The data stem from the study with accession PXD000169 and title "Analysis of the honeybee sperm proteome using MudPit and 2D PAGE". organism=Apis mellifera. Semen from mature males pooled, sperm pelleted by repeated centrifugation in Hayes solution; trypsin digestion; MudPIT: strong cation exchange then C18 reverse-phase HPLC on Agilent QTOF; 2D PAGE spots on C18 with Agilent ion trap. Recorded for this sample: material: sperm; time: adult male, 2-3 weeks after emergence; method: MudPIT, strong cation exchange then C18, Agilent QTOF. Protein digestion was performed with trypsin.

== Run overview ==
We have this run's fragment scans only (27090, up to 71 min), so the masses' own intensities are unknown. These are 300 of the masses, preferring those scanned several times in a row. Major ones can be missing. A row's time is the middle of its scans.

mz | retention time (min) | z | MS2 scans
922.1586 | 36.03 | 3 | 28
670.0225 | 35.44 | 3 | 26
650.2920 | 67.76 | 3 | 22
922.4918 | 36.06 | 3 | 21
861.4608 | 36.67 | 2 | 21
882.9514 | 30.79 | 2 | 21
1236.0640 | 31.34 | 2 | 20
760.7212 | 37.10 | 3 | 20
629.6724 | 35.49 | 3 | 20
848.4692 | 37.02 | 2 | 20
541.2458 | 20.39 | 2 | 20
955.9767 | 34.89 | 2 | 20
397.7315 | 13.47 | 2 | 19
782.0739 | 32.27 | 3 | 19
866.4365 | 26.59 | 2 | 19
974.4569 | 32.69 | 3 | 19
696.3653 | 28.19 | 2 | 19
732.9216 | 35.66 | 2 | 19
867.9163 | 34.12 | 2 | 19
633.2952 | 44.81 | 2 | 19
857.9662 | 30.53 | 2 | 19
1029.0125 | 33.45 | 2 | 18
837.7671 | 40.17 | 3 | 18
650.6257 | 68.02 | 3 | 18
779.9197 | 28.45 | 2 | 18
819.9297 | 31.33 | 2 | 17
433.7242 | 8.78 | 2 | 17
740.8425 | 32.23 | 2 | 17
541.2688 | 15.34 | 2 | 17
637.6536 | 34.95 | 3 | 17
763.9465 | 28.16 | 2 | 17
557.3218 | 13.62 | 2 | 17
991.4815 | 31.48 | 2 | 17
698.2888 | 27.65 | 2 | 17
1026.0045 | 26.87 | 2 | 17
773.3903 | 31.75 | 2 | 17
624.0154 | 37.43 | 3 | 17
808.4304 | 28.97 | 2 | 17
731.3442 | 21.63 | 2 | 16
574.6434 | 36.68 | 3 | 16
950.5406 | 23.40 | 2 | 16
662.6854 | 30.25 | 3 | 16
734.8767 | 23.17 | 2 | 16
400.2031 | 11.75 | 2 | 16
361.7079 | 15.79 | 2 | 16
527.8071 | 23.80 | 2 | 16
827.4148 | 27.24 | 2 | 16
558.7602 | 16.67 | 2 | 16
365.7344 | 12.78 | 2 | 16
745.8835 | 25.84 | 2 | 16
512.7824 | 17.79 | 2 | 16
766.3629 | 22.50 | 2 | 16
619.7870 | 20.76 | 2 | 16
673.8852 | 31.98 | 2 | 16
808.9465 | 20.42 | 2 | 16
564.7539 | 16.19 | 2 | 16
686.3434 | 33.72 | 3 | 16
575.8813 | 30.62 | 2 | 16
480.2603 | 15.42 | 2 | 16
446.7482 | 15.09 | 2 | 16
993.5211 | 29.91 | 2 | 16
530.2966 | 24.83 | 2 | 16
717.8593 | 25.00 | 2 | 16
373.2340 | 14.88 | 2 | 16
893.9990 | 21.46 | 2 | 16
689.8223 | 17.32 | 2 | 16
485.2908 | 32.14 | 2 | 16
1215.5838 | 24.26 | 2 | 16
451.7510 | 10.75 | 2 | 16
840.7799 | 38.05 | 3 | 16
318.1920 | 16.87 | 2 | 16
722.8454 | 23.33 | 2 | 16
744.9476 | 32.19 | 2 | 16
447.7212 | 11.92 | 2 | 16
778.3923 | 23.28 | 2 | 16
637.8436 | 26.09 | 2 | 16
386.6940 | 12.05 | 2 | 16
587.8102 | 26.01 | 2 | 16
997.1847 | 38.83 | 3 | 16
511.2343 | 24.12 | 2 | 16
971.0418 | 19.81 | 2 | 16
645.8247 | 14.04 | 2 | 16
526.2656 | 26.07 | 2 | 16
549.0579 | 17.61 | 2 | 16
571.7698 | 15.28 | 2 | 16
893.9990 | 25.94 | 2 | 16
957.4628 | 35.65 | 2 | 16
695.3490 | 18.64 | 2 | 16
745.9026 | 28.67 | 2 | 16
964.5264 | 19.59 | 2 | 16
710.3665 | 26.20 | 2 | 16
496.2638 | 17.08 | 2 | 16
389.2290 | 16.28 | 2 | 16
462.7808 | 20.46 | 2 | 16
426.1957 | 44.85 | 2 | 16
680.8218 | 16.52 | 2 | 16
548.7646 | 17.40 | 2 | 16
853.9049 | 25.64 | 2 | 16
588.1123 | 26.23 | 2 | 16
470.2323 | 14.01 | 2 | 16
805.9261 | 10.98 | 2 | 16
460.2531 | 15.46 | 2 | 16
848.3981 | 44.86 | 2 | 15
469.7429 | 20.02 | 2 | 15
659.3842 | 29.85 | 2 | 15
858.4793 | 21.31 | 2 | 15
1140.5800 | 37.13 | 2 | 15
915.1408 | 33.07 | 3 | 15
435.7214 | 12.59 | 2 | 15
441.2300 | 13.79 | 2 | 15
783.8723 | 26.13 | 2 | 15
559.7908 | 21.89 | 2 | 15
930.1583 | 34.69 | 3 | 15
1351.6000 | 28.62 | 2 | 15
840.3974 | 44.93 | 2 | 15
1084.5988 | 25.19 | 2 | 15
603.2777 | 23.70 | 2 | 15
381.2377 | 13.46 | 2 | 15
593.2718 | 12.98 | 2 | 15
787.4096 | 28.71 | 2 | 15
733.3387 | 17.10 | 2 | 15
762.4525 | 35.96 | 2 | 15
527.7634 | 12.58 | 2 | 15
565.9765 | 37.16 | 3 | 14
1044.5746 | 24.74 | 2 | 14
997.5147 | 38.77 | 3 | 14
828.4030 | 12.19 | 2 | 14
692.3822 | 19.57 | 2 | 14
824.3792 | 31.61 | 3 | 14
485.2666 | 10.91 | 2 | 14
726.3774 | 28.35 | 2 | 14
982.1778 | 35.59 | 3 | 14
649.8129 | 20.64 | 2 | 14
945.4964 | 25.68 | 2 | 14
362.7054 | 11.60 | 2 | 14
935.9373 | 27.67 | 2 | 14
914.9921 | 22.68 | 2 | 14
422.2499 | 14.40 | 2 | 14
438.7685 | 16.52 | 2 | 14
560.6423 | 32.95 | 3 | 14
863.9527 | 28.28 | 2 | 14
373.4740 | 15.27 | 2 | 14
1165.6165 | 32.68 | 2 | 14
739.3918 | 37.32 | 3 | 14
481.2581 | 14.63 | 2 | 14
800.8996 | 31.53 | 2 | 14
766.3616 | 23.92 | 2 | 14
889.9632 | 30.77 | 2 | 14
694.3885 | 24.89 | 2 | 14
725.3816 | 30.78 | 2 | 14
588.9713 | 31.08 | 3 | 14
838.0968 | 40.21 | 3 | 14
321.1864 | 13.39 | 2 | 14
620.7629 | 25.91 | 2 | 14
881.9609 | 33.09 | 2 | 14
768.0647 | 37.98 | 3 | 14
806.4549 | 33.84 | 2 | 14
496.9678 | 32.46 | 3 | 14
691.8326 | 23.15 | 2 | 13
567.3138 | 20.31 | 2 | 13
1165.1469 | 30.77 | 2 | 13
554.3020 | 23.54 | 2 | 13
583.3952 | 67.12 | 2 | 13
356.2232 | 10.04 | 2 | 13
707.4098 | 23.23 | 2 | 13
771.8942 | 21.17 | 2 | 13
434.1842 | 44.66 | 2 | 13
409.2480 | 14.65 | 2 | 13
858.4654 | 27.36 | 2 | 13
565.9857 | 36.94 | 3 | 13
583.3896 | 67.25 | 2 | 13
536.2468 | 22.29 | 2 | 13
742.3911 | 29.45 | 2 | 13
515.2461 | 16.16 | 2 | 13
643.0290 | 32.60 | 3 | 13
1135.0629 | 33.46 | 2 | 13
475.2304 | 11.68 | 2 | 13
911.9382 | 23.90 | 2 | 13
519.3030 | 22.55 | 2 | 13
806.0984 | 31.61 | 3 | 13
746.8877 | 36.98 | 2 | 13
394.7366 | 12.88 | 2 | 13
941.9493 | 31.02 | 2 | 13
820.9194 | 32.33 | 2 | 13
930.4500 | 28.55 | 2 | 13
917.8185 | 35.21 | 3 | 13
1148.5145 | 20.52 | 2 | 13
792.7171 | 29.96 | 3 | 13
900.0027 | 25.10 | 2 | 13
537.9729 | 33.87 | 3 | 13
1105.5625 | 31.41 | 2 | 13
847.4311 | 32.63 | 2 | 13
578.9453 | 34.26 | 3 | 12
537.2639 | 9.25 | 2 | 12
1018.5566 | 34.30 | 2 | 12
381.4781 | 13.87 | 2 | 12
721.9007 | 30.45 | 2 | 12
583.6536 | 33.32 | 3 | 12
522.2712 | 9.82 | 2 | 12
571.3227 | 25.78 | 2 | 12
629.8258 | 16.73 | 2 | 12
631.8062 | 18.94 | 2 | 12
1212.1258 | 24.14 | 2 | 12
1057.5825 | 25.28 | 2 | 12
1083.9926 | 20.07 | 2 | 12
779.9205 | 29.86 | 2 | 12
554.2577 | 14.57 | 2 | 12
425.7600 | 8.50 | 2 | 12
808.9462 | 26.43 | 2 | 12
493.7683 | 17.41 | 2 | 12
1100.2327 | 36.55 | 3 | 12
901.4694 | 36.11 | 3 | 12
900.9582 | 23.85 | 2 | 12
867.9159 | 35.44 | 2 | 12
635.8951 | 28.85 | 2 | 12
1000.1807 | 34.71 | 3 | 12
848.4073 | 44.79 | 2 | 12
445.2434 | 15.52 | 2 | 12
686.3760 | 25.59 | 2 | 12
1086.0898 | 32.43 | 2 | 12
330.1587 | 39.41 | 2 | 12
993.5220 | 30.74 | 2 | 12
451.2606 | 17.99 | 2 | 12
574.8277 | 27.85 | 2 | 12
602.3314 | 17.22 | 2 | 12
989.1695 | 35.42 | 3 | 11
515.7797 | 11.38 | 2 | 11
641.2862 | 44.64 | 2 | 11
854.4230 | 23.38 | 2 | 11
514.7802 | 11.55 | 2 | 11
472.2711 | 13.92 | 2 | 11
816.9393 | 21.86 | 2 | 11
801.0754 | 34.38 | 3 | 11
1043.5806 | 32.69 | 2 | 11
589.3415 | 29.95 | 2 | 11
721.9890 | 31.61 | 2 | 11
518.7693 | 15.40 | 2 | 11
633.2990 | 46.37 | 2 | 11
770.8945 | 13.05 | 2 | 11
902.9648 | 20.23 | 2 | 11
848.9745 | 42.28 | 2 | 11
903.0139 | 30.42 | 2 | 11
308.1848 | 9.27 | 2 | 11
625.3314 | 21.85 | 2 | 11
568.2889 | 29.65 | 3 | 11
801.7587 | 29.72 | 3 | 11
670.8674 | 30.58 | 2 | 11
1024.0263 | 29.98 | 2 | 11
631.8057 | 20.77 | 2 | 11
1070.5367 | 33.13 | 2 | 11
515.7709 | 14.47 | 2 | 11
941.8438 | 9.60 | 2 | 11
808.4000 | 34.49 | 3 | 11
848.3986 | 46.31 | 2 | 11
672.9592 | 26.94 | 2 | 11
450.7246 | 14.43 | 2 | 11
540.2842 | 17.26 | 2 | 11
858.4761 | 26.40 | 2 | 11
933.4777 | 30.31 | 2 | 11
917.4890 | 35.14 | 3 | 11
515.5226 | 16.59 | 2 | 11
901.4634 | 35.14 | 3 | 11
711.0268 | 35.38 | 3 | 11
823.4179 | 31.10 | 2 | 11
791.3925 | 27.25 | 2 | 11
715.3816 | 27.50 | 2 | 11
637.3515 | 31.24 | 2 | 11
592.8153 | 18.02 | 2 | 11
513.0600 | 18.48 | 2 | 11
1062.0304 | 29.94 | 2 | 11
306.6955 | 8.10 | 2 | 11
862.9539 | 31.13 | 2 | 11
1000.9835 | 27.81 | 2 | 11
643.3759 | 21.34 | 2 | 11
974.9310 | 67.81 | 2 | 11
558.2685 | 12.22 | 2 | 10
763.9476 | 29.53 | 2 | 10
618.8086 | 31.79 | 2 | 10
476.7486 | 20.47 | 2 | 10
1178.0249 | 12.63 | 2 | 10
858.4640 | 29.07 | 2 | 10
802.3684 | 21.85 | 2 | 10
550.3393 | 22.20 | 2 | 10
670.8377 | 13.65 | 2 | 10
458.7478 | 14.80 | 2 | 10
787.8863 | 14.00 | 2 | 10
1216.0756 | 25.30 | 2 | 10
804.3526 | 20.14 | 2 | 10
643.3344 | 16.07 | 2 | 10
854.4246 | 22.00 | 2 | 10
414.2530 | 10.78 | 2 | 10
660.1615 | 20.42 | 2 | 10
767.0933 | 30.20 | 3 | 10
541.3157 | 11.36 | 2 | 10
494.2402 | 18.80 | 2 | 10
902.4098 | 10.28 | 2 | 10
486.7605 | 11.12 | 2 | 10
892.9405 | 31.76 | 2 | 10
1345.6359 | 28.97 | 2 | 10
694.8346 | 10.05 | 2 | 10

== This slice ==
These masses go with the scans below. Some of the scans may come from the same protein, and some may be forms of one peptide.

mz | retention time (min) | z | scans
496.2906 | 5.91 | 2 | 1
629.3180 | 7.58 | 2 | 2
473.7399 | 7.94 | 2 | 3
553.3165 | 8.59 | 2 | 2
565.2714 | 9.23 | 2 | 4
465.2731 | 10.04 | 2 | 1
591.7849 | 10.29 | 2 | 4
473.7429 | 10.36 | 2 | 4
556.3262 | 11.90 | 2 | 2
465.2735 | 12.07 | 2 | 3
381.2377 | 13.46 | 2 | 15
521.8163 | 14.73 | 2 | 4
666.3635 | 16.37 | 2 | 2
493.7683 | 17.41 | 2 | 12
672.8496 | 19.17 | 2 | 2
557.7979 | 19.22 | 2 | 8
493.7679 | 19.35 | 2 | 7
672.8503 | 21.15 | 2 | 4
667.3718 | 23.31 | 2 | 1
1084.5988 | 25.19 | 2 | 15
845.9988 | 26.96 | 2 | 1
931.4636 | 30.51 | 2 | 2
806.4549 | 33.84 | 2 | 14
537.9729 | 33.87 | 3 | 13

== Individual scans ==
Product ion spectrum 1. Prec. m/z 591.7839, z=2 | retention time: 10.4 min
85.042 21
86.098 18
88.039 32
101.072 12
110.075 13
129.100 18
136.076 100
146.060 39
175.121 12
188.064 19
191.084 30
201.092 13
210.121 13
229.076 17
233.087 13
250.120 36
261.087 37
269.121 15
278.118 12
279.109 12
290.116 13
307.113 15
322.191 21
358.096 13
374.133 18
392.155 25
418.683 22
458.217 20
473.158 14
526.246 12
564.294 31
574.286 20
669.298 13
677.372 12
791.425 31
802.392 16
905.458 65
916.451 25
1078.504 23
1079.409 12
Peptide: NYNNLNQFR
P(correct): 99%
Other contenders: none
Source protein: Cytochrome c oxidase subunit 2 (COX2, A0A0S2LT58)
Interpreted peaks:
- immonium L/I, 86.098
- immonium Q, 101.072
- immonium Y, 136.076
- y1, 175.121
- a2, 250.120
- b2-NH3, 261.087
- b2, 278.118
- y2, 322.191
- b3, 392.155
- y8-NH3^2, 526.246
- y4, 564.294
- y5, 677.372
- y6, 791.425
- y7, 905.458

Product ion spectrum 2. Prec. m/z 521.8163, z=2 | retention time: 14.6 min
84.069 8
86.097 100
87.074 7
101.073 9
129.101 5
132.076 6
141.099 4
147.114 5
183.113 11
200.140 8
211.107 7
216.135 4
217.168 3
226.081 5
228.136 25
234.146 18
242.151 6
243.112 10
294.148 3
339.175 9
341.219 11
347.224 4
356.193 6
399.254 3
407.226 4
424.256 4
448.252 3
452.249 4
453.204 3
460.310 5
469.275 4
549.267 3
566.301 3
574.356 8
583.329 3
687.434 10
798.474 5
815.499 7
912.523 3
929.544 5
Peptide: INQLNLISK
P(correct): 99%
Other contenders: none
Source protein: Cytochrome c oxidase subunit 2 (COX2, A0A0S2LT58)
Interpreted peaks:
- immonium L/I, 86.097
- immonium Q, 101.073
- y1-H2O, 129.101
- y1, 147.114
- a2, 200.140
- b2-NH3, 211.107
- y2-H2O, 216.135
- b2, 228.136
- y2, 234.146
- internal QL, 242.151
- internal NQ, 243.112
- b3-NH3, 339.175
- internal LNL, 341.219
- y3, 347.224
- b3, 356.193
- y7-H2O^2, 399.254
- b4-NH3, 452.249
- y4, 460.310
- b4, 469.275
- b5-NH3, 566.301
- y5, 574.356
- b5, 583.329
- y6, 687.434
- y7-NH3, 798.474
- y7, 815.499
- y8-NH3, 912.523
- y8, 929.544

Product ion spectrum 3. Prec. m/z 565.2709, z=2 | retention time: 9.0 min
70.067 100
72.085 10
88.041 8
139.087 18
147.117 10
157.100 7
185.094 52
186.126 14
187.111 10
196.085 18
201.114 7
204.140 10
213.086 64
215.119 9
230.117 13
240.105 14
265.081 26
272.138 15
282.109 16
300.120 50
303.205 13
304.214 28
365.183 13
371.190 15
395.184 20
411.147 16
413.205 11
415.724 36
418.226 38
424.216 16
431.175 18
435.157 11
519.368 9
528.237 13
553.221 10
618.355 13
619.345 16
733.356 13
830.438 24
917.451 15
Peptide: DPSPDVTDVGK
P(correct): 99%
Other contenders: none
Source protein: pyruvate dehydrogenase (acetyl-transferring) (LOC100578735, A0A7M7H141)
Interpreted peaks:
- immonium P, 70.067
- a1, 88.041
- y1, 147.117
- internal VG, 157.100
- a2, 185.094
- y2-H2O, 186.126
- y2-NH3, 187.111
- y2, 204.140
- b2, 213.086
- b3-H2O, 282.109
- b3, 300.120
- y3, 303.205
- internal PDVT, 413.205
- y8^2, 415.724
- y4, 418.226
- internal DVTD, 431.175
- internal PDVTD, 528.237
- y6, 618.355
- y7, 733.356
- y8, 830.438
- y9, 917.451

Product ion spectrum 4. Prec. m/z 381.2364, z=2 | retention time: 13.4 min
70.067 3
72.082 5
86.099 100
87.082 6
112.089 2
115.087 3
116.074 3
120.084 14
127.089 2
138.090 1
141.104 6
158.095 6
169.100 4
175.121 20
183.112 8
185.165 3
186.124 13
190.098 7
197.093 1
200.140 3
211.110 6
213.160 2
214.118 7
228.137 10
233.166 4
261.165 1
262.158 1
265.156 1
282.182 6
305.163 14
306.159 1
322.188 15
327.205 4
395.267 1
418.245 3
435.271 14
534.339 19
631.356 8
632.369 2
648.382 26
Peptide: GGIVLFR
P(correct): 50%
Other contenders: GGLVLFR [50%]
Source protein: tRNA N(3)-methylcytidine methyltransferase (552093, A0A7M7RAG6)
Interpreted peaks, assuming the first:
- immonium V, 72.082
- immonium L/I, 86.099
- immonium R-NH3, 112.089
- y1-NH3, 158.095
- y1, 175.121
- internal IV-CO, 185.165
- a3, 200.140
- internal IV, 213.160
- b3, 228.137
- internal LF-CO, 233.166
- internal LF, 261.165
- y2-NH3, 305.163
- y2, 322.188
- b4, 327.205
- y3-NH3, 418.245
- y3, 435.271
- y4, 534.339

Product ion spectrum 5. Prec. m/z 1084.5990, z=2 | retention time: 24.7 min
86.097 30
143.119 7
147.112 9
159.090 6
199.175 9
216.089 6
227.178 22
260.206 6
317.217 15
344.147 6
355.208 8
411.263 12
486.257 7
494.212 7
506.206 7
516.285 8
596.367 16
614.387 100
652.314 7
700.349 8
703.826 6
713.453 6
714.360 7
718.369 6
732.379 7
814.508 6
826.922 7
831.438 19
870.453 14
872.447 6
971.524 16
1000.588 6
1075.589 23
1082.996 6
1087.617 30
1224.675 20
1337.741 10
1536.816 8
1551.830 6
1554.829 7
Peptide: LITTSTDVIHSWTVPSLGIK
P(correct): 99%
Other contenders: none
Source protein: Cytochrome c oxidase subunit 2 (COX2, A0A0S2LT58)
Interpreted peaks:
- immonium L/I, 86.097
- y1, 147.112
- immonium W, 159.090
- a2, 199.175
- b2, 227.178
- y2, 260.206
- y3, 317.217
- b4-H2O, 411.263
- b5, 516.285
- y6-H2O, 596.367
- y6, 614.387
- y7, 713.453
- b7-H2O, 714.360
- b7, 732.379
- y8, 814.508
- y15^2, 826.922
- b8, 831.438
- y16^2, 870.453
- y18^2, 971.524
- y9, 1000.588
- precursor-H2O^2, 1075.589
- y10, 1087.617
- y11, 1224.675
- y12, 1337.741
- b14-H2O, 1536.816
- y14, 1551.830
- b14, 1554.829

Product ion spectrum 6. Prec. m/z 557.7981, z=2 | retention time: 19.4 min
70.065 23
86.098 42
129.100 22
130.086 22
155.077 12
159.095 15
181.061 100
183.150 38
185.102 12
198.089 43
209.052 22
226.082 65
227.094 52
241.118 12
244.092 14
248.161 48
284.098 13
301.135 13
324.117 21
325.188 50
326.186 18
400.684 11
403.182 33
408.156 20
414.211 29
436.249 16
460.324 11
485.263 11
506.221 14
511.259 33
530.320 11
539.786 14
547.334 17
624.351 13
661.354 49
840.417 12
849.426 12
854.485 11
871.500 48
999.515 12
Peptide: QDPINWLTK
P(correct): 99%
Other contenders: none
Source protein: pyruvate dehydrogenase (acetyl-transferring) (LOC100578735, A0A7M7H141)
Interpreted peaks:
- immonium P, 70.065
- immonium L/I, 86.098
- y1-H2O, 129.100
- y1-NH3, 130.086
- b2-H2O, 226.082
- b2, 244.092
- y2, 248.161
- b3-NH3, 324.117
- internal PIN, 325.188
- internal PIN M+1, 326.186
- internal INW, 414.211
- y7^2, 436.249
- y8-NH3^2, 485.263
- internal PINW, 511.259
- y4, 547.334
- internal PINWL, 624.351
- y5, 661.354
- b7-H2O, 849.426
- y7-NH3, 854.485
- y7, 871.500

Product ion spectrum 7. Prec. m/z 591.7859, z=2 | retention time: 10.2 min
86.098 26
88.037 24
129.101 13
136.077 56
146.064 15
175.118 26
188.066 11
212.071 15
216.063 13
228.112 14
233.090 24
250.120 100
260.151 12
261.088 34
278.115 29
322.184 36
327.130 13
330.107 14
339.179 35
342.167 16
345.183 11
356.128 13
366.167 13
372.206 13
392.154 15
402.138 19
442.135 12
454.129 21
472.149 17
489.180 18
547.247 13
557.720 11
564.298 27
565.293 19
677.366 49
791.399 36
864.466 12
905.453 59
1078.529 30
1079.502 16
The same precursor as scan 1 and at about the same time. Shared peaks include that scan's b2, b3, y1, y2, y4, y5 and y7.
Peptide: NYNNLNQFR
P(correct): 99%
Other contenders: none
Source protein: Cytochrome c oxidase subunit 2 (COX2, A0A0S2LT58)
Interpreted peaks:
- immonium L/I, 86.098
- immonium Y, 136.077
- y1, 175.118
- a2, 250.120
- b2-NH3, 261.088
- b2, 278.115
- y2, 322.184
- y5^2, 339.179
- b3, 392.154
- b4-NH3, 489.180
- y4-NH3, 547.247
- y4, 564.298
- y4 M+1, 565.293
- y5, 677.366
- y6, 791.399
- y7, 905.453

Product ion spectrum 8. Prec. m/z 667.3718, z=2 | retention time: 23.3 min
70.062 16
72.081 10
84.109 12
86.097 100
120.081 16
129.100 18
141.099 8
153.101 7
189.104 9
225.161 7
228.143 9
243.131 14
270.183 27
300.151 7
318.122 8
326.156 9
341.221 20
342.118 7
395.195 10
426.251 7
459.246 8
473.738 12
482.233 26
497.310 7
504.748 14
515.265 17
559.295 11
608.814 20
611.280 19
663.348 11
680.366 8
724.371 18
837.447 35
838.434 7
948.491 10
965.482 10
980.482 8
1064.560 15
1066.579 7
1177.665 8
Peptide: GVIVQILESGYR
P(correct): 99%
Other contenders: none
Source protein: Calcium-binding mitochondrial carrier protein Aralar1 isoform X1 (LOC408967, A0A7M7IRS6)
Interpreted peaks:
- immonium V, 72.081
- immonium L/I, 86.097
- a2, 129.100
- internal LE, 243.131
- b3, 270.183
- internal IVQ, 341.221
- y3, 395.195
- y4, 482.233
- b5, 497.310
- y5, 611.280
- y6, 724.371
- y7, 837.447
- y8-NH3, 948.491
- y8, 965.482
- y9, 1064.560
- y10, 1177.665

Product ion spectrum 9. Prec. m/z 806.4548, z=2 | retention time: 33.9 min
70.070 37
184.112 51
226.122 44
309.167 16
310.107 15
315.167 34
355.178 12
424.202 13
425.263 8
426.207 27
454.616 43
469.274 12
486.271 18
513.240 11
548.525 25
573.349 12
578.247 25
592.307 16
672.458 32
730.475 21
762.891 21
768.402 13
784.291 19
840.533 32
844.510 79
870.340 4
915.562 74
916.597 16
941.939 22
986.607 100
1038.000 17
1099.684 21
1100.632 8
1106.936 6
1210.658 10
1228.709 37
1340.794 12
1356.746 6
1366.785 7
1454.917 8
Peptide: ASPQEIAAATVTALLR
P(correct): 90%
Other contenders: none
Source protein: Fructose-bisphosphate aldolase (LOC550785, A0A7M7R9E8)
Interpreted peaks:
- internal AAAT, 315.167
- b5, 513.240
- y6, 672.458
- b8, 768.402
- y8, 844.510
- y9, 915.562
- y10, 986.607
- y11, 1099.684
- y12, 1228.709
- y13, 1356.746

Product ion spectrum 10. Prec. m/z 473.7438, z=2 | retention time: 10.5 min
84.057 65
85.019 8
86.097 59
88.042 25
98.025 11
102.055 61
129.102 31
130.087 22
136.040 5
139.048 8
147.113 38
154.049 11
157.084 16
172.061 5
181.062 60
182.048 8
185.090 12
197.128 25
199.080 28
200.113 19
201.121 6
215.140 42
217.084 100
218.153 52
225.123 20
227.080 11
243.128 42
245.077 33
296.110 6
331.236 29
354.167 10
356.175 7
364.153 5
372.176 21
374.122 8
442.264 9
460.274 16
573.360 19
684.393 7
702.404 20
Peptide: DEELEIAK
P(correct): 90%
Other contenders: none
Source protein: pyruvate dehydrogenase (acetyl-transferring) (LOC100578735, A0A7M7H141)
Interpreted peaks:
- immonium L/I, 86.097
- a1, 88.042
- immonium E, 102.055
- y1-H2O, 129.102
- y1-NH3, 130.087
- y1, 147.113
- y2-NH3, 201.121
- a2, 217.084
- y2, 218.153
- b2, 245.077
- y3, 331.236
- internal EEL-H2O, 354.167
- internal EEL, 372.176
- b3, 374.122
- y4-H2O, 442.264
- y4, 460.274
- y5, 573.360
- y6-H2O, 684.393
- y6, 702.404

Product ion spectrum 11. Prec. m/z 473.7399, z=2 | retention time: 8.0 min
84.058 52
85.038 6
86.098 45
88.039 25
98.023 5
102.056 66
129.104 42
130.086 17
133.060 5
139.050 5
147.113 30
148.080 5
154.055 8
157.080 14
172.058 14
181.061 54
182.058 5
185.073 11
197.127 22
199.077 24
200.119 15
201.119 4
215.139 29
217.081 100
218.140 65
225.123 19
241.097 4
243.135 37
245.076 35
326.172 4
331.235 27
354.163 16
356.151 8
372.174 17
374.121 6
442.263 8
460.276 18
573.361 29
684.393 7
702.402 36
The same precursor as scan 10, but 3 min earlier. Shared peaks include that scan's b2, b3, y1, y3, y4, y5 and y6.
Peptide: DEELEIAK
P(correct): 99%
Other contenders: none
Source protein: pyruvate dehydrogenase (acetyl-transferring) (LOC100578735, A0A7M7H141)
Interpreted peaks:
- immonium L/I, 86.098
- a1, 88.039
- immonium E, 102.056
- y1-H2O, 129.104
- y1-NH3, 130.086
- y1, 147.113
- y2-NH3, 201.119
- internal EL-CO, 215.139
- a2, 217.081
- internal EL-H2O, 225.123
- internal EL, 243.135
- b2, 245.076
- y3, 331.235
- internal EEL-H2O, 354.163
- internal EEL, 372.174
- b3, 374.121
- y4-H2O, 442.263
- y4, 460.276
- y5, 573.361
- y6-H2O, 684.393
- y6, 702.402

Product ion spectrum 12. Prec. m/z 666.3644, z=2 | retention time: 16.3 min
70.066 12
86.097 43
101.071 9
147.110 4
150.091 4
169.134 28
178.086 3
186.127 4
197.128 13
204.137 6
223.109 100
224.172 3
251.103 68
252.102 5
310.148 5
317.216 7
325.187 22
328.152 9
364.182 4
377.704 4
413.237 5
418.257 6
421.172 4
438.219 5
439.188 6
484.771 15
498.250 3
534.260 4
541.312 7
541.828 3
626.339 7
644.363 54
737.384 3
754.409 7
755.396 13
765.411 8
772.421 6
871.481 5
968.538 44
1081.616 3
Peptide: SYIPVQPETLGK
P(correct): 99%
Other contenders: none
Source protein: Uncharacterized protein C1orf194 (LOC100576361, A0A7M7IF99)
Interpreted peaks:
- immonium P, 70.066
- immonium L/I, 86.097
- immonium Q, 101.071
- y1, 147.110
- internal PV-CO, 169.134
- internal PV, 197.128
- y2, 204.137
- a2, 223.109
- b2, 251.103
- b2 M+1, 252.102
- y3, 317.216
- internal PVQ, 325.187
- internal PET, 328.152
- b3, 364.182
- y7-H2O^2, 377.704
- y4, 418.257
- y9^2, 484.771
- internal PETLG, 498.250
- y10^2, 541.312
- y6-H2O, 626.339
- y6, 644.363
- y7-H2O, 754.409
- y7-NH3, 755.396
- y7, 772.421
- y8, 871.481
- y9, 968.538
- y10, 1081.616

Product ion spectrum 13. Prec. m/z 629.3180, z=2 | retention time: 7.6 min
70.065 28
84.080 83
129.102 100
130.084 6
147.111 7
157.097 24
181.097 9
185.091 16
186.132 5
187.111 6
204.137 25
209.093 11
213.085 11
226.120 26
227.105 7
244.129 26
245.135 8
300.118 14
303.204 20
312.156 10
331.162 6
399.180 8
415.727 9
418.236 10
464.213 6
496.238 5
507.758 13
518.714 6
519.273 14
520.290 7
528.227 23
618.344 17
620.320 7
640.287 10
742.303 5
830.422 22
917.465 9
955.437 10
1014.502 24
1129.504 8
Compared with scan 3, the neutral mass is about 128.09 Da heavier. The peaks in common include that scan's y1, y2, y3, y4, y6, y8, y8^2 and y9.
Peptide: KDPSPDVTDVGK
P(correct): 99%
Other contenders: none
Source protein: pyruvate dehydrogenase (acetyl-transferring) (LOC100578735, A0A7M7H141)
Interpreted peaks:
- immonium P, 70.065
- immonium K-NH3, 84.080
- y1-H2O, 129.102
- y1-NH3, 130.084
- y1, 147.111
- internal VG, 157.097
- internal PS, 185.091
- y2-NH3, 187.111
- y2, 204.137
- internal DP, 213.085
- b2-H2O, 226.120
- b2-NH3, 227.105
- b2, 244.129
- b2 M+1, 245.135
- internal DPS, 300.118
- y3, 303.204
- internal PDV, 312.156
- internal SPDV, 399.180
- y8^2, 415.727
- y4, 418.236
- internal PSPDV, 496.238
- y10^2, 507.758
- y5, 519.273
- internal PDVTD, 528.227
- y6, 618.344
- precursor-H2O^2, 620.320
- b6, 640.287
- y8, 830.422
- y9, 917.465
- b9, 955.437
- y10, 1014.502
- y11, 1129.504

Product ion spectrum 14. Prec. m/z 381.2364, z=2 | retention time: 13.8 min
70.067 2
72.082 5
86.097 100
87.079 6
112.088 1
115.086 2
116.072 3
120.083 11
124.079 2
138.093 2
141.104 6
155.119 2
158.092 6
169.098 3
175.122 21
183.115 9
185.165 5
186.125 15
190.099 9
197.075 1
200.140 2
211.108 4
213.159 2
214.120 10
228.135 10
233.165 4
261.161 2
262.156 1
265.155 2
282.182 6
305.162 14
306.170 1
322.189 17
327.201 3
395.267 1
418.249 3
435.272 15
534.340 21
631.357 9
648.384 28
Peptide: GGIVLFR
P(correct): 50%
Other contenders: GGLVLFR [50%]
Source protein: tRNA N(3)-methylcytidine methyltransferase (552093, A0A7M7RAG6)
Interpreted peaks, assuming the first:
- immonium V, 72.082
- immonium L/I, 86.097
- immonium R-NH3, 112.088
- immonium F, 120.083
- y1-NH3, 158.092
- y1, 175.122
- internal IV-CO, 185.165
- a3, 200.140
- internal IV, 213.159
- b3, 228.135
- internal LF-CO, 233.165
- internal LF, 261.161
- y2-NH3, 305.162
- y2-NH3 M+1, 306.170
- y2, 322.189
- b4, 327.201
- y3-NH3, 418.249
- y3, 435.272
- y4, 534.340

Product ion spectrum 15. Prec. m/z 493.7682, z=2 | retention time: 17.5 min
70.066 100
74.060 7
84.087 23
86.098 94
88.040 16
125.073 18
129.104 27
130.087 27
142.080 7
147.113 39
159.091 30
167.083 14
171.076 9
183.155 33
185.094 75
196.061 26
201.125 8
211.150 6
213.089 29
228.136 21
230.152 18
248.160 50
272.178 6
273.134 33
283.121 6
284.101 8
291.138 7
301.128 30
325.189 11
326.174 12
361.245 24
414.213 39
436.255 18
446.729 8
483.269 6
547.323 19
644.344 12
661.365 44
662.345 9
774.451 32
Compared with scan 6, this peptide measures about 128.06 Da lighter. The peaks in common include scan 6's y2, y4, y5 and y7^2.
Peptide: DPINWLTK
P(correct): 99%
Other contenders: none
Source protein: pyruvate dehydrogenase (acetyl-transferring) (LOC100578735, A0A7M7H141)
Interpreted peaks:
- immonium P, 70.066
- immonium T, 74.060
- immonium L/I, 86.098
- a1, 88.040
- y1-H2O, 129.104
- y1-NH3, 130.087
- y1, 147.113
- immonium W, 159.091
- a2, 185.094
- b2, 213.089
- internal IN, 228.136
- y2-H2O, 230.152
- y2, 248.160
- internal NW-CO, 273.134
- internal NW, 301.128
- internal PIN, 325.189
- b3, 326.174
- y3, 361.245
- internal INW, 414.213
- y7^2, 436.255
- y4, 547.323
- y5-NH3, 644.344
- y5, 661.365
- y6, 774.451

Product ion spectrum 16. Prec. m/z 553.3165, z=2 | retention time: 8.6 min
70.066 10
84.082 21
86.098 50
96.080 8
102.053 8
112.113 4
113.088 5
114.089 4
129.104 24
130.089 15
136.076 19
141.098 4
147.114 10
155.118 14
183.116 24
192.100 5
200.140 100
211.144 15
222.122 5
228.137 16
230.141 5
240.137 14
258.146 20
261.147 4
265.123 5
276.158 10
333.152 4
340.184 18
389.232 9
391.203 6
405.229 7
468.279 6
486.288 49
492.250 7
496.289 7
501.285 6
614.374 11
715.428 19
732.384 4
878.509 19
Peptide: NLYTKPLEK
P(correct): 99%
Other contenders: none
Source protein: pyruvate dehydrogenase (acetyl-transferring) (LOC100578735, A0A7M7H141)
Interpreted peaks:
- immonium P, 70.066
- immonium K-NH3, 84.082
- immonium L/I, 86.098
- immonium E, 102.053
- y1-H2O, 129.104
- y1-NH3, 130.089
- immonium Y, 136.076
- y1, 147.114
- a2, 200.140
- internal PL, 211.144
- b2, 228.137
- y2-H2O, 258.146
- internal YT, 265.123
- y2, 276.158
- internal PLE, 340.184
- y3, 389.232
- b3, 391.203
- y4-H2O, 468.279
- y4, 486.288
- b4, 492.250
- y8^2, 496.289
- y5, 614.374
- y6, 715.428
- y7, 878.509

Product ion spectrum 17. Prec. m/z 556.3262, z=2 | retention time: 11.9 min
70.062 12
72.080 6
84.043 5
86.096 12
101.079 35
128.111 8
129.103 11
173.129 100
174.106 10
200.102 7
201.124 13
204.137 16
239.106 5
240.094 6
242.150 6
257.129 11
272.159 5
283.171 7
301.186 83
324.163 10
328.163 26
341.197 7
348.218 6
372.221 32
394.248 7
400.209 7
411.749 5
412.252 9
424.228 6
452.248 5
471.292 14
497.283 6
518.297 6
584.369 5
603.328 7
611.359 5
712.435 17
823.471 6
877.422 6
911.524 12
Peptide: SIAQQIVAPGK
P(correct): 99%
Other contenders: none
Source protein: Fructose-bisphosphate aldolase (LOC550785, A0A7M7R9E8)
Interpreted peaks:
- immonium P, 70.062
- immonium V, 72.080
- immonium Q-NH3, 84.043
- immonium L/I, 86.096
- y1-H2O, 129.103
- a2, 173.129
- internal AQ, 200.102
- b2, 201.124
- y2, 204.137
- internal QI, 242.150
- internal QQ, 257.129
- b3, 272.159
- y3-H2O, 283.171
- y3, 301.186
- internal AQQ, 328.163
- y4, 372.221
- b4, 400.209
- internal QIVA, 412.252
- y5, 471.292
- y6, 584.369
- y7, 712.435
- y8-NH3, 823.471
- y9, 911.524

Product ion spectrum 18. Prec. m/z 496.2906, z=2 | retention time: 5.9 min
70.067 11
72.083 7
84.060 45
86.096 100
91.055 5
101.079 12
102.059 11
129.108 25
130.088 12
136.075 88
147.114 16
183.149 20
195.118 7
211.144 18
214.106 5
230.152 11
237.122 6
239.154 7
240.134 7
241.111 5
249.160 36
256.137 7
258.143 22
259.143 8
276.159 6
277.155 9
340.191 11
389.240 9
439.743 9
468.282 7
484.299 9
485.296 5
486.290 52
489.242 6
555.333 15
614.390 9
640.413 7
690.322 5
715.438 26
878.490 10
Against scan 16, the neutral mass is about 114.05 Da lighter. Shared peaks include scan 16's y1, y2, y3, y4, y6 and y7. Shifted by that mass: scan 16's b3 to 277.155 (b2 here).
Peptide: LYTKPLEK
P(correct): 99%
Other contenders: none
Source protein: pyruvate dehydrogenase (acetyl-transferring) (LOC100578735, A0A7M7H141)
Interpreted peaks:
- immonium P, 70.067
- immonium L/I, 86.096
- y1-NH3, 130.088
- immonium Y, 136.075
- y1, 147.114
- internal PL-CO, 183.149
- internal PL, 211.144
- internal TK, 230.152
- a2, 249.160
- y2-H2O, 258.143
- b2-H2O, 259.143
- y2, 276.159
- b2, 277.155
- internal PLE, 340.191
- y3, 389.240
- y7^2, 439.743
- y4-H2O, 468.282
- y4, 486.290
- y5, 614.390
- y6, 715.438
- y7, 878.490

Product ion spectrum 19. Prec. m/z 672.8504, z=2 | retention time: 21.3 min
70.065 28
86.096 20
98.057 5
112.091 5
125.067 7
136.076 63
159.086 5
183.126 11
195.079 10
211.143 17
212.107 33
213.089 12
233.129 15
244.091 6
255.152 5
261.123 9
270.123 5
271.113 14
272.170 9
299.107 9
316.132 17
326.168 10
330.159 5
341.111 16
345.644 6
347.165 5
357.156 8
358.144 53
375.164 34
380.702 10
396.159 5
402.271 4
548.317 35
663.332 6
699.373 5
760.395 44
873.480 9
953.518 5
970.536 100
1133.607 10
Peptide: NPYPLPDLYPR
P(correct): 99%
Other contenders: none
Source protein: Uncharacterized protein C1orf194 (LOC100576361, A0A7M7IF99)
Interpreted peaks:
- immonium P, 70.065
- immonium L/I, 86.096
- immonium Y, 136.076
- b2-NH3, 195.079
- internal PL, 211.143
- internal PD, 213.089
- internal PY-CO, 233.129
- internal PY, 261.123
- y2, 272.170
- internal LPD, 326.168
- a3, 347.165
- b3-H2O, 357.156
- b3-NH3, 358.144
- b3, 375.164
- y6^2, 380.702
- y4, 548.317
- y5, 663.332
- internal PLPDLY, 699.373
- y6, 760.395
- y7, 873.480
- y8-NH3, 953.518
- y8, 970.536
- y9, 1133.607

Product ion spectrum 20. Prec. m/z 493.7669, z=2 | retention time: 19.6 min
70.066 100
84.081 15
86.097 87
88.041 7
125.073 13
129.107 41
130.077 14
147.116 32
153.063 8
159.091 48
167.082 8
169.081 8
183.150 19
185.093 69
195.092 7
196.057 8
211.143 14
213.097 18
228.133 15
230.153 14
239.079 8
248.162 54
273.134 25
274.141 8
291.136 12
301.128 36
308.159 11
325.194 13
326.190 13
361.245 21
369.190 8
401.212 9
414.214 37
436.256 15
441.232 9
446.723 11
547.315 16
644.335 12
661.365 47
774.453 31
Same precursor as scan 15, but 2 min later. Shared peaks include that scan's y1, y2, y3, y4, y5, y6 and y7^2.
Peptide: DPINWLTK
P(correct): 99%
Other contenders: none
Source protein: pyruvate dehydrogenase (acetyl-transferring) (LOC100578735, A0A7M7H141)
Interpreted peaks:
- immonium P, 70.066
- immonium K-NH3, 84.081
- immonium L/I, 86.097
- a1, 88.041
- y1, 147.116
- immonium W, 159.091
- internal PI-CO, 183.150
- a2, 185.093
- internal PI, 211.143
- internal IN, 228.133
- y2-H2O, 230.153
- y2, 248.162
- internal NW-CO, 273.134
- internal NW-CO M+1, 274.141
- internal NW, 301.128
- b3-H2O, 308.159
- internal PIN, 325.194
- y3, 361.245
- internal INW, 414.214
- y7^2, 436.256
- y4, 547.315
- y5-NH3, 644.335
- y5, 661.365
- y6, 774.453

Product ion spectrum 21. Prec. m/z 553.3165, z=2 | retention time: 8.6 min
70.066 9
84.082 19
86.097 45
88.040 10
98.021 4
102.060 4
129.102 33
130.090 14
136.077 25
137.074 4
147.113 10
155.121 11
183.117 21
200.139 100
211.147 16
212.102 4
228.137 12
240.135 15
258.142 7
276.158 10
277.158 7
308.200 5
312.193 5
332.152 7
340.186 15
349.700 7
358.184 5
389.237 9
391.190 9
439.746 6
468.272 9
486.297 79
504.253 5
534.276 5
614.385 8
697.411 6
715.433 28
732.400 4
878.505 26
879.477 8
The same precursor as scan 16 and at about the same time. Recurring here: scan 16's b2, y1, y2, y3, y4, y5, y6 and y7.
Peptide: NLYTKPLEK
P(correct): 99%
Other contenders: none
Source protein: pyruvate dehydrogenase (acetyl-transferring) (LOC100578735, A0A7M7H141)
Interpreted peaks:
- immonium P, 70.066
- immonium K-NH3, 84.082
- immonium L/I, 86.097
- y1-H2O, 129.102
- y1-NH3, 130.090
- immonium Y, 136.077
- y1, 147.113
- a2, 200.139
- internal PL, 211.147
- b2, 228.137
- y2-H2O, 258.142
- y2, 276.158
- internal LY, 277.158
- internal PLE, 340.186
- y6-NH3^2, 349.700
- y3, 389.237
- b3, 391.190
- y7^2, 439.746
- y4-H2O, 468.272
- y4, 486.297
- y5, 614.385
- y6-H2O, 697.411
- y6, 715.433
- y7, 878.505

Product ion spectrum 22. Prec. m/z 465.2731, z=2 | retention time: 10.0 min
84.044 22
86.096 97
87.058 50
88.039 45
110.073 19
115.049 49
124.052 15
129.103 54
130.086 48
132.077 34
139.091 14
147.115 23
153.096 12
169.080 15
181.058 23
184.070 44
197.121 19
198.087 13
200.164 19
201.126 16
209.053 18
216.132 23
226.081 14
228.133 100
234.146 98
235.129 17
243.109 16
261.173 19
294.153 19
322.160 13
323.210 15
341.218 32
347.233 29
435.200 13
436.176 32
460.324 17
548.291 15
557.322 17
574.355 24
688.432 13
Against scan 2, the neutral mass is about 113.09 Da lighter. The peaks in common include that scan's y1, y2, y3 and y5. Shifted by that mass: scan 2's b3 to 243.109 (b2 here).
Peptide: NQLNLISK
P(correct): 99%
Other contenders: none
Source protein: Cytochrome c oxidase subunit 2 (COX2, A0A0S2LT58)
Interpreted peaks:
- immonium Q-NH3, 84.044
- immonium L/I, 86.096
- a1, 87.058
- y1-H2O, 129.103
- y1-NH3, 130.086
- y1, 147.115
- y2-H2O, 216.132
- b2-NH3, 226.081
- y2, 234.146
- b2, 243.109
- internal LNL, 341.218
- y3, 347.233
- y4, 460.324
- y5-NH3, 557.322
- y5, 574.355

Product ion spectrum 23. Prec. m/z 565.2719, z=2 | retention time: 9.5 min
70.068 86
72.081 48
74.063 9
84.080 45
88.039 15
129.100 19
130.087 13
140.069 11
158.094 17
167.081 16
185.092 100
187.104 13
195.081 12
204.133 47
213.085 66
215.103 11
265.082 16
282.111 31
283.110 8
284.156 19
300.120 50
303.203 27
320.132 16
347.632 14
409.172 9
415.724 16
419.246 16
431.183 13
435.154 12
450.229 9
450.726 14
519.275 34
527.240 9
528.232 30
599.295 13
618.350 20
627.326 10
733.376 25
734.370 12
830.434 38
Same precursor as scan 3 and at about the same time. The peaks in common include that scan's b2, b3, y3, y6, y8 and y8^2.
Peptide: DPSPDVTDVGK
P(correct): 99%
Other contenders: none
Source protein: pyruvate dehydrogenase (acetyl-transferring) (LOC100578735, A0A7M7H141)
Interpreted peaks:
- immonium P, 70.068
- immonium V, 72.081
- immonium K-NH3, 84.080
- a1, 88.039
- y1-H2O, 129.100
- y1-NH3, 130.087
- a2, 185.092
- y2-NH3, 187.104
- b2-H2O, 195.081
- y2, 204.133
- b2, 213.085
- internal DV, 215.103
- b3-H2O, 282.111
- b3-H2O M+1, 283.110
- b3, 300.120
- y3, 303.203
- y8^2, 415.724
- internal DVTD, 431.183
- y9-H2O^2, 450.229
- y9-NH3^2, 450.726
- y5, 519.275
- internal PDVTD, 528.232
- y6, 618.350
- y7, 733.376
- y7 M+1, 734.370
- y8, 830.434

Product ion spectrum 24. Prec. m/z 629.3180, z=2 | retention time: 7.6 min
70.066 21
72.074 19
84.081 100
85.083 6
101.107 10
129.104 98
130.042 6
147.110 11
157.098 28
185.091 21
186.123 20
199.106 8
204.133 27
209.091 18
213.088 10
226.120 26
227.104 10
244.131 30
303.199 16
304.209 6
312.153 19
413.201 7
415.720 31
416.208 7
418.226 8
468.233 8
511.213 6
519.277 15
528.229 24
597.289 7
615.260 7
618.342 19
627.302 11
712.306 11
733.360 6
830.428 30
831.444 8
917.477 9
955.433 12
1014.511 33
The same precursor as scan 13 and at about the same time. Shared peaks include scan 13's y3, y4, y5, y6, y8, y8^2, y9 and y10.
Peptide: KDPSPDVTDVGK
P(correct): 99%
Other contenders: none
Source protein: pyruvate dehydrogenase (acetyl-transferring) (LOC100578735, A0A7M7H141)
Interpreted peaks:
- immonium P, 70.066
- immonium K-NH3, 84.081
- immonium K-NH3 M+1, 85.083
- a1, 101.107
- y1-H2O, 129.104
- y1, 147.110
- internal VG, 157.098
- internal PS, 185.091
- y2-H2O, 186.123
- y2, 204.133
- internal DP, 213.088
- b2-H2O, 226.120
- b2-NH3, 227.104
- b2, 244.131
- y3, 303.199
- internal PDV, 312.153
- internal PDVT, 413.201
- y8^2, 415.720
- y4, 418.226
- y5, 519.277
- internal PDVTD, 528.229
- internal PSPDVT, 597.289
- y6, 618.342
- internal PDVTDV, 627.302
- y7, 733.360
- y8, 830.428
- y8 M+1, 831.444
- y9, 917.477
- b9, 955.433
- y10, 1014.511

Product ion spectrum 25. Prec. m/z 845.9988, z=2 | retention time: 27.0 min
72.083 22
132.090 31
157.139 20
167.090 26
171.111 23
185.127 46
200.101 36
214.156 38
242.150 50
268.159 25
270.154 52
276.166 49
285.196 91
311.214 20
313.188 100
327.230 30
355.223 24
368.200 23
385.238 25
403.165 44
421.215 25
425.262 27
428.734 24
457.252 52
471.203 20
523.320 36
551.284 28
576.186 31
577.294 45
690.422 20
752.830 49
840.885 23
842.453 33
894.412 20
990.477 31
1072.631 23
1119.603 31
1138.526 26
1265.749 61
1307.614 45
Peptide: AIAGIPAAALVTPADVIK
P(correct): 60%
Other contenders: GPGRPRKERPLGITR with an M+1 precursor [15%]
Source protein: Calcium-binding mitochondrial carrier protein Aralar1 isoform X1 (LOC408967, A0A7M7IRS6), if the peptide is right
Interpreted peaks, assuming the first:
- immonium V, 72.083
- a2, 157.139
- b2, 185.127
- internal IAG, 242.150
- a4, 285.196
- b4, 313.188
- internal ALVT, 385.238
- y4-NH3, 457.252
- b6, 523.320
- y13, 1265.749

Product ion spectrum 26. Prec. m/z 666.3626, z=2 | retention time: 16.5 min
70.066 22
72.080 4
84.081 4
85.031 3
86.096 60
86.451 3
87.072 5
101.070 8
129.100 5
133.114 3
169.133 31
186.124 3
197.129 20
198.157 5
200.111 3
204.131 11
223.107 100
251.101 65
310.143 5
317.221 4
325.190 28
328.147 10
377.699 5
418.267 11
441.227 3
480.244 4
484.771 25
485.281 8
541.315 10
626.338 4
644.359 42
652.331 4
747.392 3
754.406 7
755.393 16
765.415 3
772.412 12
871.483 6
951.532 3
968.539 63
Same precursor as scan 12 and at about the same time. The peaks in common include that scan's y3, y4, y6, y7, y8, y9, y9^2 and y10^2.
Peptide: SYIPVQPETLGK
P(correct): 99%
Other contenders: none
Source protein: Uncharacterized protein C1orf194 (LOC100576361, A0A7M7IF99)
Interpreted peaks:
- immonium P, 70.066
- immonium V, 72.080
- immonium K-NH3, 84.081
- immonium L/I, 86.096
- immonium Q, 101.070
- y1-H2O, 129.100
- internal PV-CO, 169.133
- y2-H2O, 186.124
- internal PV, 197.129
- y2, 204.131
- a2, 223.107
- b2, 251.101
- internal PET-H2O, 310.143
- y3, 317.221
- internal PVQ, 325.190
- internal PET, 328.147
- y4, 418.267
- internal PETL, 441.227
- y9^2, 484.771
- y9^2 M+1, 485.281
- y10^2, 541.315
- y6, 644.359
- internal PVQPET, 652.331
- y7-H2O, 754.406
- y7-NH3, 755.393
- y7, 772.412
- y8, 871.483
- y9, 968.539

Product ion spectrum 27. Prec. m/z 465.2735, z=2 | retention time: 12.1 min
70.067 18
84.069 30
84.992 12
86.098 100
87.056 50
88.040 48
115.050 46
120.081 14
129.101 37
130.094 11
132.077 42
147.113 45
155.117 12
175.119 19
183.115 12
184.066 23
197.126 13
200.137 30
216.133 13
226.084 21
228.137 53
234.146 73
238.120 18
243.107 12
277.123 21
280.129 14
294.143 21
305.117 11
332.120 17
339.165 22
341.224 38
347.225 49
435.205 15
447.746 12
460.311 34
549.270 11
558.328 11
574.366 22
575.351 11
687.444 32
Same precursor as scan 22, but 2 min later. Recurring here: scan 22's b2, y1, y2, y3 and y5.
Peptide: NQLNLISK
P(correct): 99%
Other contenders: none
Source protein: Cytochrome c oxidase subunit 2 (COX2, A0A0S2LT58)
Interpreted peaks:
- immonium L/I, 86.098
- a1, 87.056
- y1-H2O, 129.101
- y1, 147.113
- internal LN-CO, 200.137
- y2-H2O, 216.133
- b2-NH3, 226.084
- internal LN, 228.137
- y2, 234.146
- b2, 243.107
- b3-NH3, 339.165
- internal LNL, 341.224
- y3, 347.225
- y4, 460.311
- y5, 574.366
- y6, 687.444

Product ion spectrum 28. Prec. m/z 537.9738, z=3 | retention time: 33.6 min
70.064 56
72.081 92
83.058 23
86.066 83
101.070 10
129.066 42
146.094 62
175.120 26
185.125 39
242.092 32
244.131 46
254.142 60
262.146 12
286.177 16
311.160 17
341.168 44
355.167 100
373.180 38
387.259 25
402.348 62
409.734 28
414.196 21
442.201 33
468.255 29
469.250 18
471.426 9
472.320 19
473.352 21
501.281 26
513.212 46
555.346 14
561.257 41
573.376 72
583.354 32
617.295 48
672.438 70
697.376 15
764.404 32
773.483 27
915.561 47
Peptide: ASPQEIAAATVTALLR
P(correct): 90%
Other contenders: none
Source protein: Fructose-bisphosphate aldolase (LOC550785, A0A7M7R9E8)
Interpreted peaks:
- immonium P, 70.064
- immonium V, 72.081
- immonium Q, 101.070
- y1, 175.120
- internal AAT, 244.131
- internal TAL, 286.177
- internal PQE, 355.167
- y7^2, 387.259
- y4, 472.320
- b5, 513.212
- y5-H2O, 555.346
- y5, 573.376
- y6, 672.438
- b7, 697.376
- y7, 773.483
- y9, 915.561

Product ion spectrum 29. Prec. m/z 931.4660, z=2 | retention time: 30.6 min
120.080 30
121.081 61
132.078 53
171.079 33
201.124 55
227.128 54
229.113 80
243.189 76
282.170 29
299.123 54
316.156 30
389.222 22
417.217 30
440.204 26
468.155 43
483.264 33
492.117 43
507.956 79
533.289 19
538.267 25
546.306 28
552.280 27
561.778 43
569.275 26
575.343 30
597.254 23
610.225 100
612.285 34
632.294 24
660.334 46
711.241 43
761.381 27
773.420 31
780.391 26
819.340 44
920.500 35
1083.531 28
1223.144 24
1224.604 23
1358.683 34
Peptide: VESTSFQYFLNWVNK
P(correct): 90%
Other contenders: none
Source protein: Cytochrome c oxidase subunit 2 (COX2, A0A0S2LT58)
Interpreted peaks:
- immonium F, 120.080
- a2, 201.124
- b2, 229.113
- b3, 316.156
- internal YFLN, 538.267
- y4, 546.306
- internal QYFL, 552.280
- y5, 660.334
- y6, 773.420
- y7, 920.500
- y8, 1083.531
- y10, 1358.683

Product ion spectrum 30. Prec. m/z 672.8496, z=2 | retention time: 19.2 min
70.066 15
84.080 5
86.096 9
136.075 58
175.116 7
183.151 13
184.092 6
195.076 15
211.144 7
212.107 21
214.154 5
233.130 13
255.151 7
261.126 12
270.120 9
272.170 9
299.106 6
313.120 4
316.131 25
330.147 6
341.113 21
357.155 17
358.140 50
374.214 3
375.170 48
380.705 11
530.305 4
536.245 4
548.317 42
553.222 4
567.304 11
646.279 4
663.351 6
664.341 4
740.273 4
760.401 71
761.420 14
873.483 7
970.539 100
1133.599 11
The same precursor as scan 19, but 2 min earlier. The peaks in common include scan 19's b3, y2, y4, y6, y6^2, y7, y8 and y9.
Peptide: NPYPLPDLYPR
P(correct): 99%
Other contenders: none
Source protein: Uncharacterized protein C1orf194 (LOC100576361, A0A7M7IF99)
Interpreted peaks:
- immonium P, 70.066
- immonium L/I, 86.096
- immonium Y, 136.075
- y1, 175.116
- internal PL-CO, 183.151
- b2-NH3, 195.076
- internal PL, 211.144
- b2, 212.107
- internal PY-CO, 233.130
- y2-NH3, 255.151
- internal PY, 261.126
- y2, 272.170
- b3-H2O, 357.155
- b3-NH3, 358.140
- internal YPL, 374.214
- b3, 375.170
- y6^2, 380.705
- y4-H2O, 530.305
- y4, 548.317
- y9^2, 567.304
- y5, 663.351
- precursor-NH3^2, 664.341
- y6, 760.401
- y7, 873.483
- y8, 970.539
- y9, 1133.599

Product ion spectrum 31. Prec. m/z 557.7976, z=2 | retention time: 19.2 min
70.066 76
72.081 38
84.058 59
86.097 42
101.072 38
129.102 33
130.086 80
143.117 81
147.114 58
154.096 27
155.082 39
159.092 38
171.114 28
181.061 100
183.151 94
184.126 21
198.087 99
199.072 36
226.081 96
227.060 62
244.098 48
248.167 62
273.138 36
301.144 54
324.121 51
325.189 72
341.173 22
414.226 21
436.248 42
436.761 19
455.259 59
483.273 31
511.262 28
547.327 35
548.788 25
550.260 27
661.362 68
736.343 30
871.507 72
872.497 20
Same precursor as scan 6 and at about the same time. The peaks in common include scan 6's b2, y2, y4, y5, y7 and y7^2.
Peptide: QDPINWLTK
P(correct): 99%
Other contenders: none
Source protein: pyruvate dehydrogenase (acetyl-transferring) (LOC100578735, A0A7M7H141)
Interpreted peaks:
- immonium P, 70.066
- immonium L/I, 86.097
- a1, 101.072
- y1-H2O, 129.102
- y1-NH3, 130.086
- y1, 147.114
- immonium W, 159.092
- b2-H2O, 226.081
- b2-NH3, 227.060
- b2, 244.098
- y2, 248.167
- b3-NH3, 324.121
- internal PIN, 325.189
- y7^2, 436.248
- internal PINW, 511.262
- y4, 547.327
- precursor-H2O^2, 548.788
- b5-H2O, 550.260
- y5, 661.362
- b6-H2O, 736.343
- y7, 871.507
- y7 M+1, 872.497

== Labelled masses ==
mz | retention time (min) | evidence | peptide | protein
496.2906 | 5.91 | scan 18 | LYTKPLEK | pyruvate dehydrogenase (acetyl-transferring) (A0A7M7H141)
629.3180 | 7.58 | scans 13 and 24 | KDPSPDVTDVGK | pyruvate dehydrogenase (acetyl-transferring) (A0A7M7H141)
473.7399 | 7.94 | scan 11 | DEELEIAK | pyruvate dehydrogenase (acetyl-transferring) (A0A7M7H141)
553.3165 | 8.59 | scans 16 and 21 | NLYTKPLEK | pyruvate dehydrogenase (acetyl-transferring) (A0A7M7H141)
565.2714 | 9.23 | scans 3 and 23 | DPSPDVTDVGK | pyruvate dehydrogenase (acetyl-transferring) (A0A7M7H141)
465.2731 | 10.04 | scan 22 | NQLNLISK | COX2
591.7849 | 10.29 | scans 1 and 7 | NYNNLNQFR | COX2
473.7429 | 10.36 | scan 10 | DEELEIAK | pyruvate dehydrogenase (acetyl-transferring) (A0A7M7H141)
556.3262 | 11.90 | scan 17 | SIAQQIVAPGK | Fructose-bisphosphate aldolase (A0A7M7R9E8)
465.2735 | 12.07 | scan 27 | NQLNLISK | COX2
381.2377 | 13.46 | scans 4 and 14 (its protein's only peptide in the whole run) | GGIVLFR (I or L uncertain) | tRNA N(3)-methylcytidine methyltransferase (A0A7M7RAG6) (rests on one peptide)
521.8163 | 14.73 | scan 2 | INQLNLISK | COX2
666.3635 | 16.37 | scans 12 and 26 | SYIPVQPETLGK | Uncharacterized protein C1orf194 (A0A7M7IF99)
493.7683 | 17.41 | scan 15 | DPINWLTK | pyruvate dehydrogenase (acetyl-transferring) (A0A7M7H141)
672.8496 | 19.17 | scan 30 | NPYPLPDLYPR | Uncharacterized protein C1orf194 (A0A7M7IF99)
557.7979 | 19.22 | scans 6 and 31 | QDPINWLTK | pyruvate dehydrogenase (acetyl-transferring) (A0A7M7H141)
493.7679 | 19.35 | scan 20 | DPINWLTK | pyruvate dehydrogenase (acetyl-transferring) (A0A7M7H141)
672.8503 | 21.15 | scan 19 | NPYPLPDLYPR | Uncharacterized protein C1orf194 (A0A7M7IF99)
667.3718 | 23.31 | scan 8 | GVIVQILESGYR | Calcium-binding mitochondrial carrier protein Aralar1 isoform X1 (A0A7M7IRS6)
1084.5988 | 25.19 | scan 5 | LITTSTDVIHSWTVPSLGIK | COX2
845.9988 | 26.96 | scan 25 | AIAGIPAAALVTPADVIK (uncertain) | Calcium-binding mitochondrial carrier protein Aralar1 isoform X1 (A0A7M7IRS6), if the peptide is right
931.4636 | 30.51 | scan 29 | VESTSFQYFLNWVNK | COX2
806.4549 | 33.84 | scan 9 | ASPQEIAAATVTALLR | Fructose-bisphosphate aldolase (A0A7M7R9E8)
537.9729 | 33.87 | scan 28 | ASPQEIAAATVTALLR | Fructose-bisphosphate aldolase (A0A7M7R9E8)

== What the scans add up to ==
- Scans 1, 2, 5, 7, 22, 27 and 29: 5 peptides of Cytochrome c oxidase subunit 2 (COX2, A0A0S2LT58). These scans cover residues 124-132, 150-169, 177-185 and 209-223 of its 225 residues.
- Scans 3, 6, 10, 11, 13, 15, 16, 18, 20, 21, 23, 24 and 31: 7 peptides of pyruvate dehydrogenase (acetyl-transferring) (LOC100578735, A0A7M7H141). These scans cover residues 258-266 and 291-319 of its 329 residues.
- Scans 9, 17 and 28: 2 peptides of Fructose-bisphosphate aldolase (LOC550785, A0A7M7R9E8). These scans cover residues 19-29 and 246-261 of its 365 residues.
- Scans 12, 19, 26 and 30: 2 peptides of Uncharacterized protein C1orf194 (LOC100576361, A0A7M7IF99). These scans cover residues 9-19 and 94-105 of its 182 residues.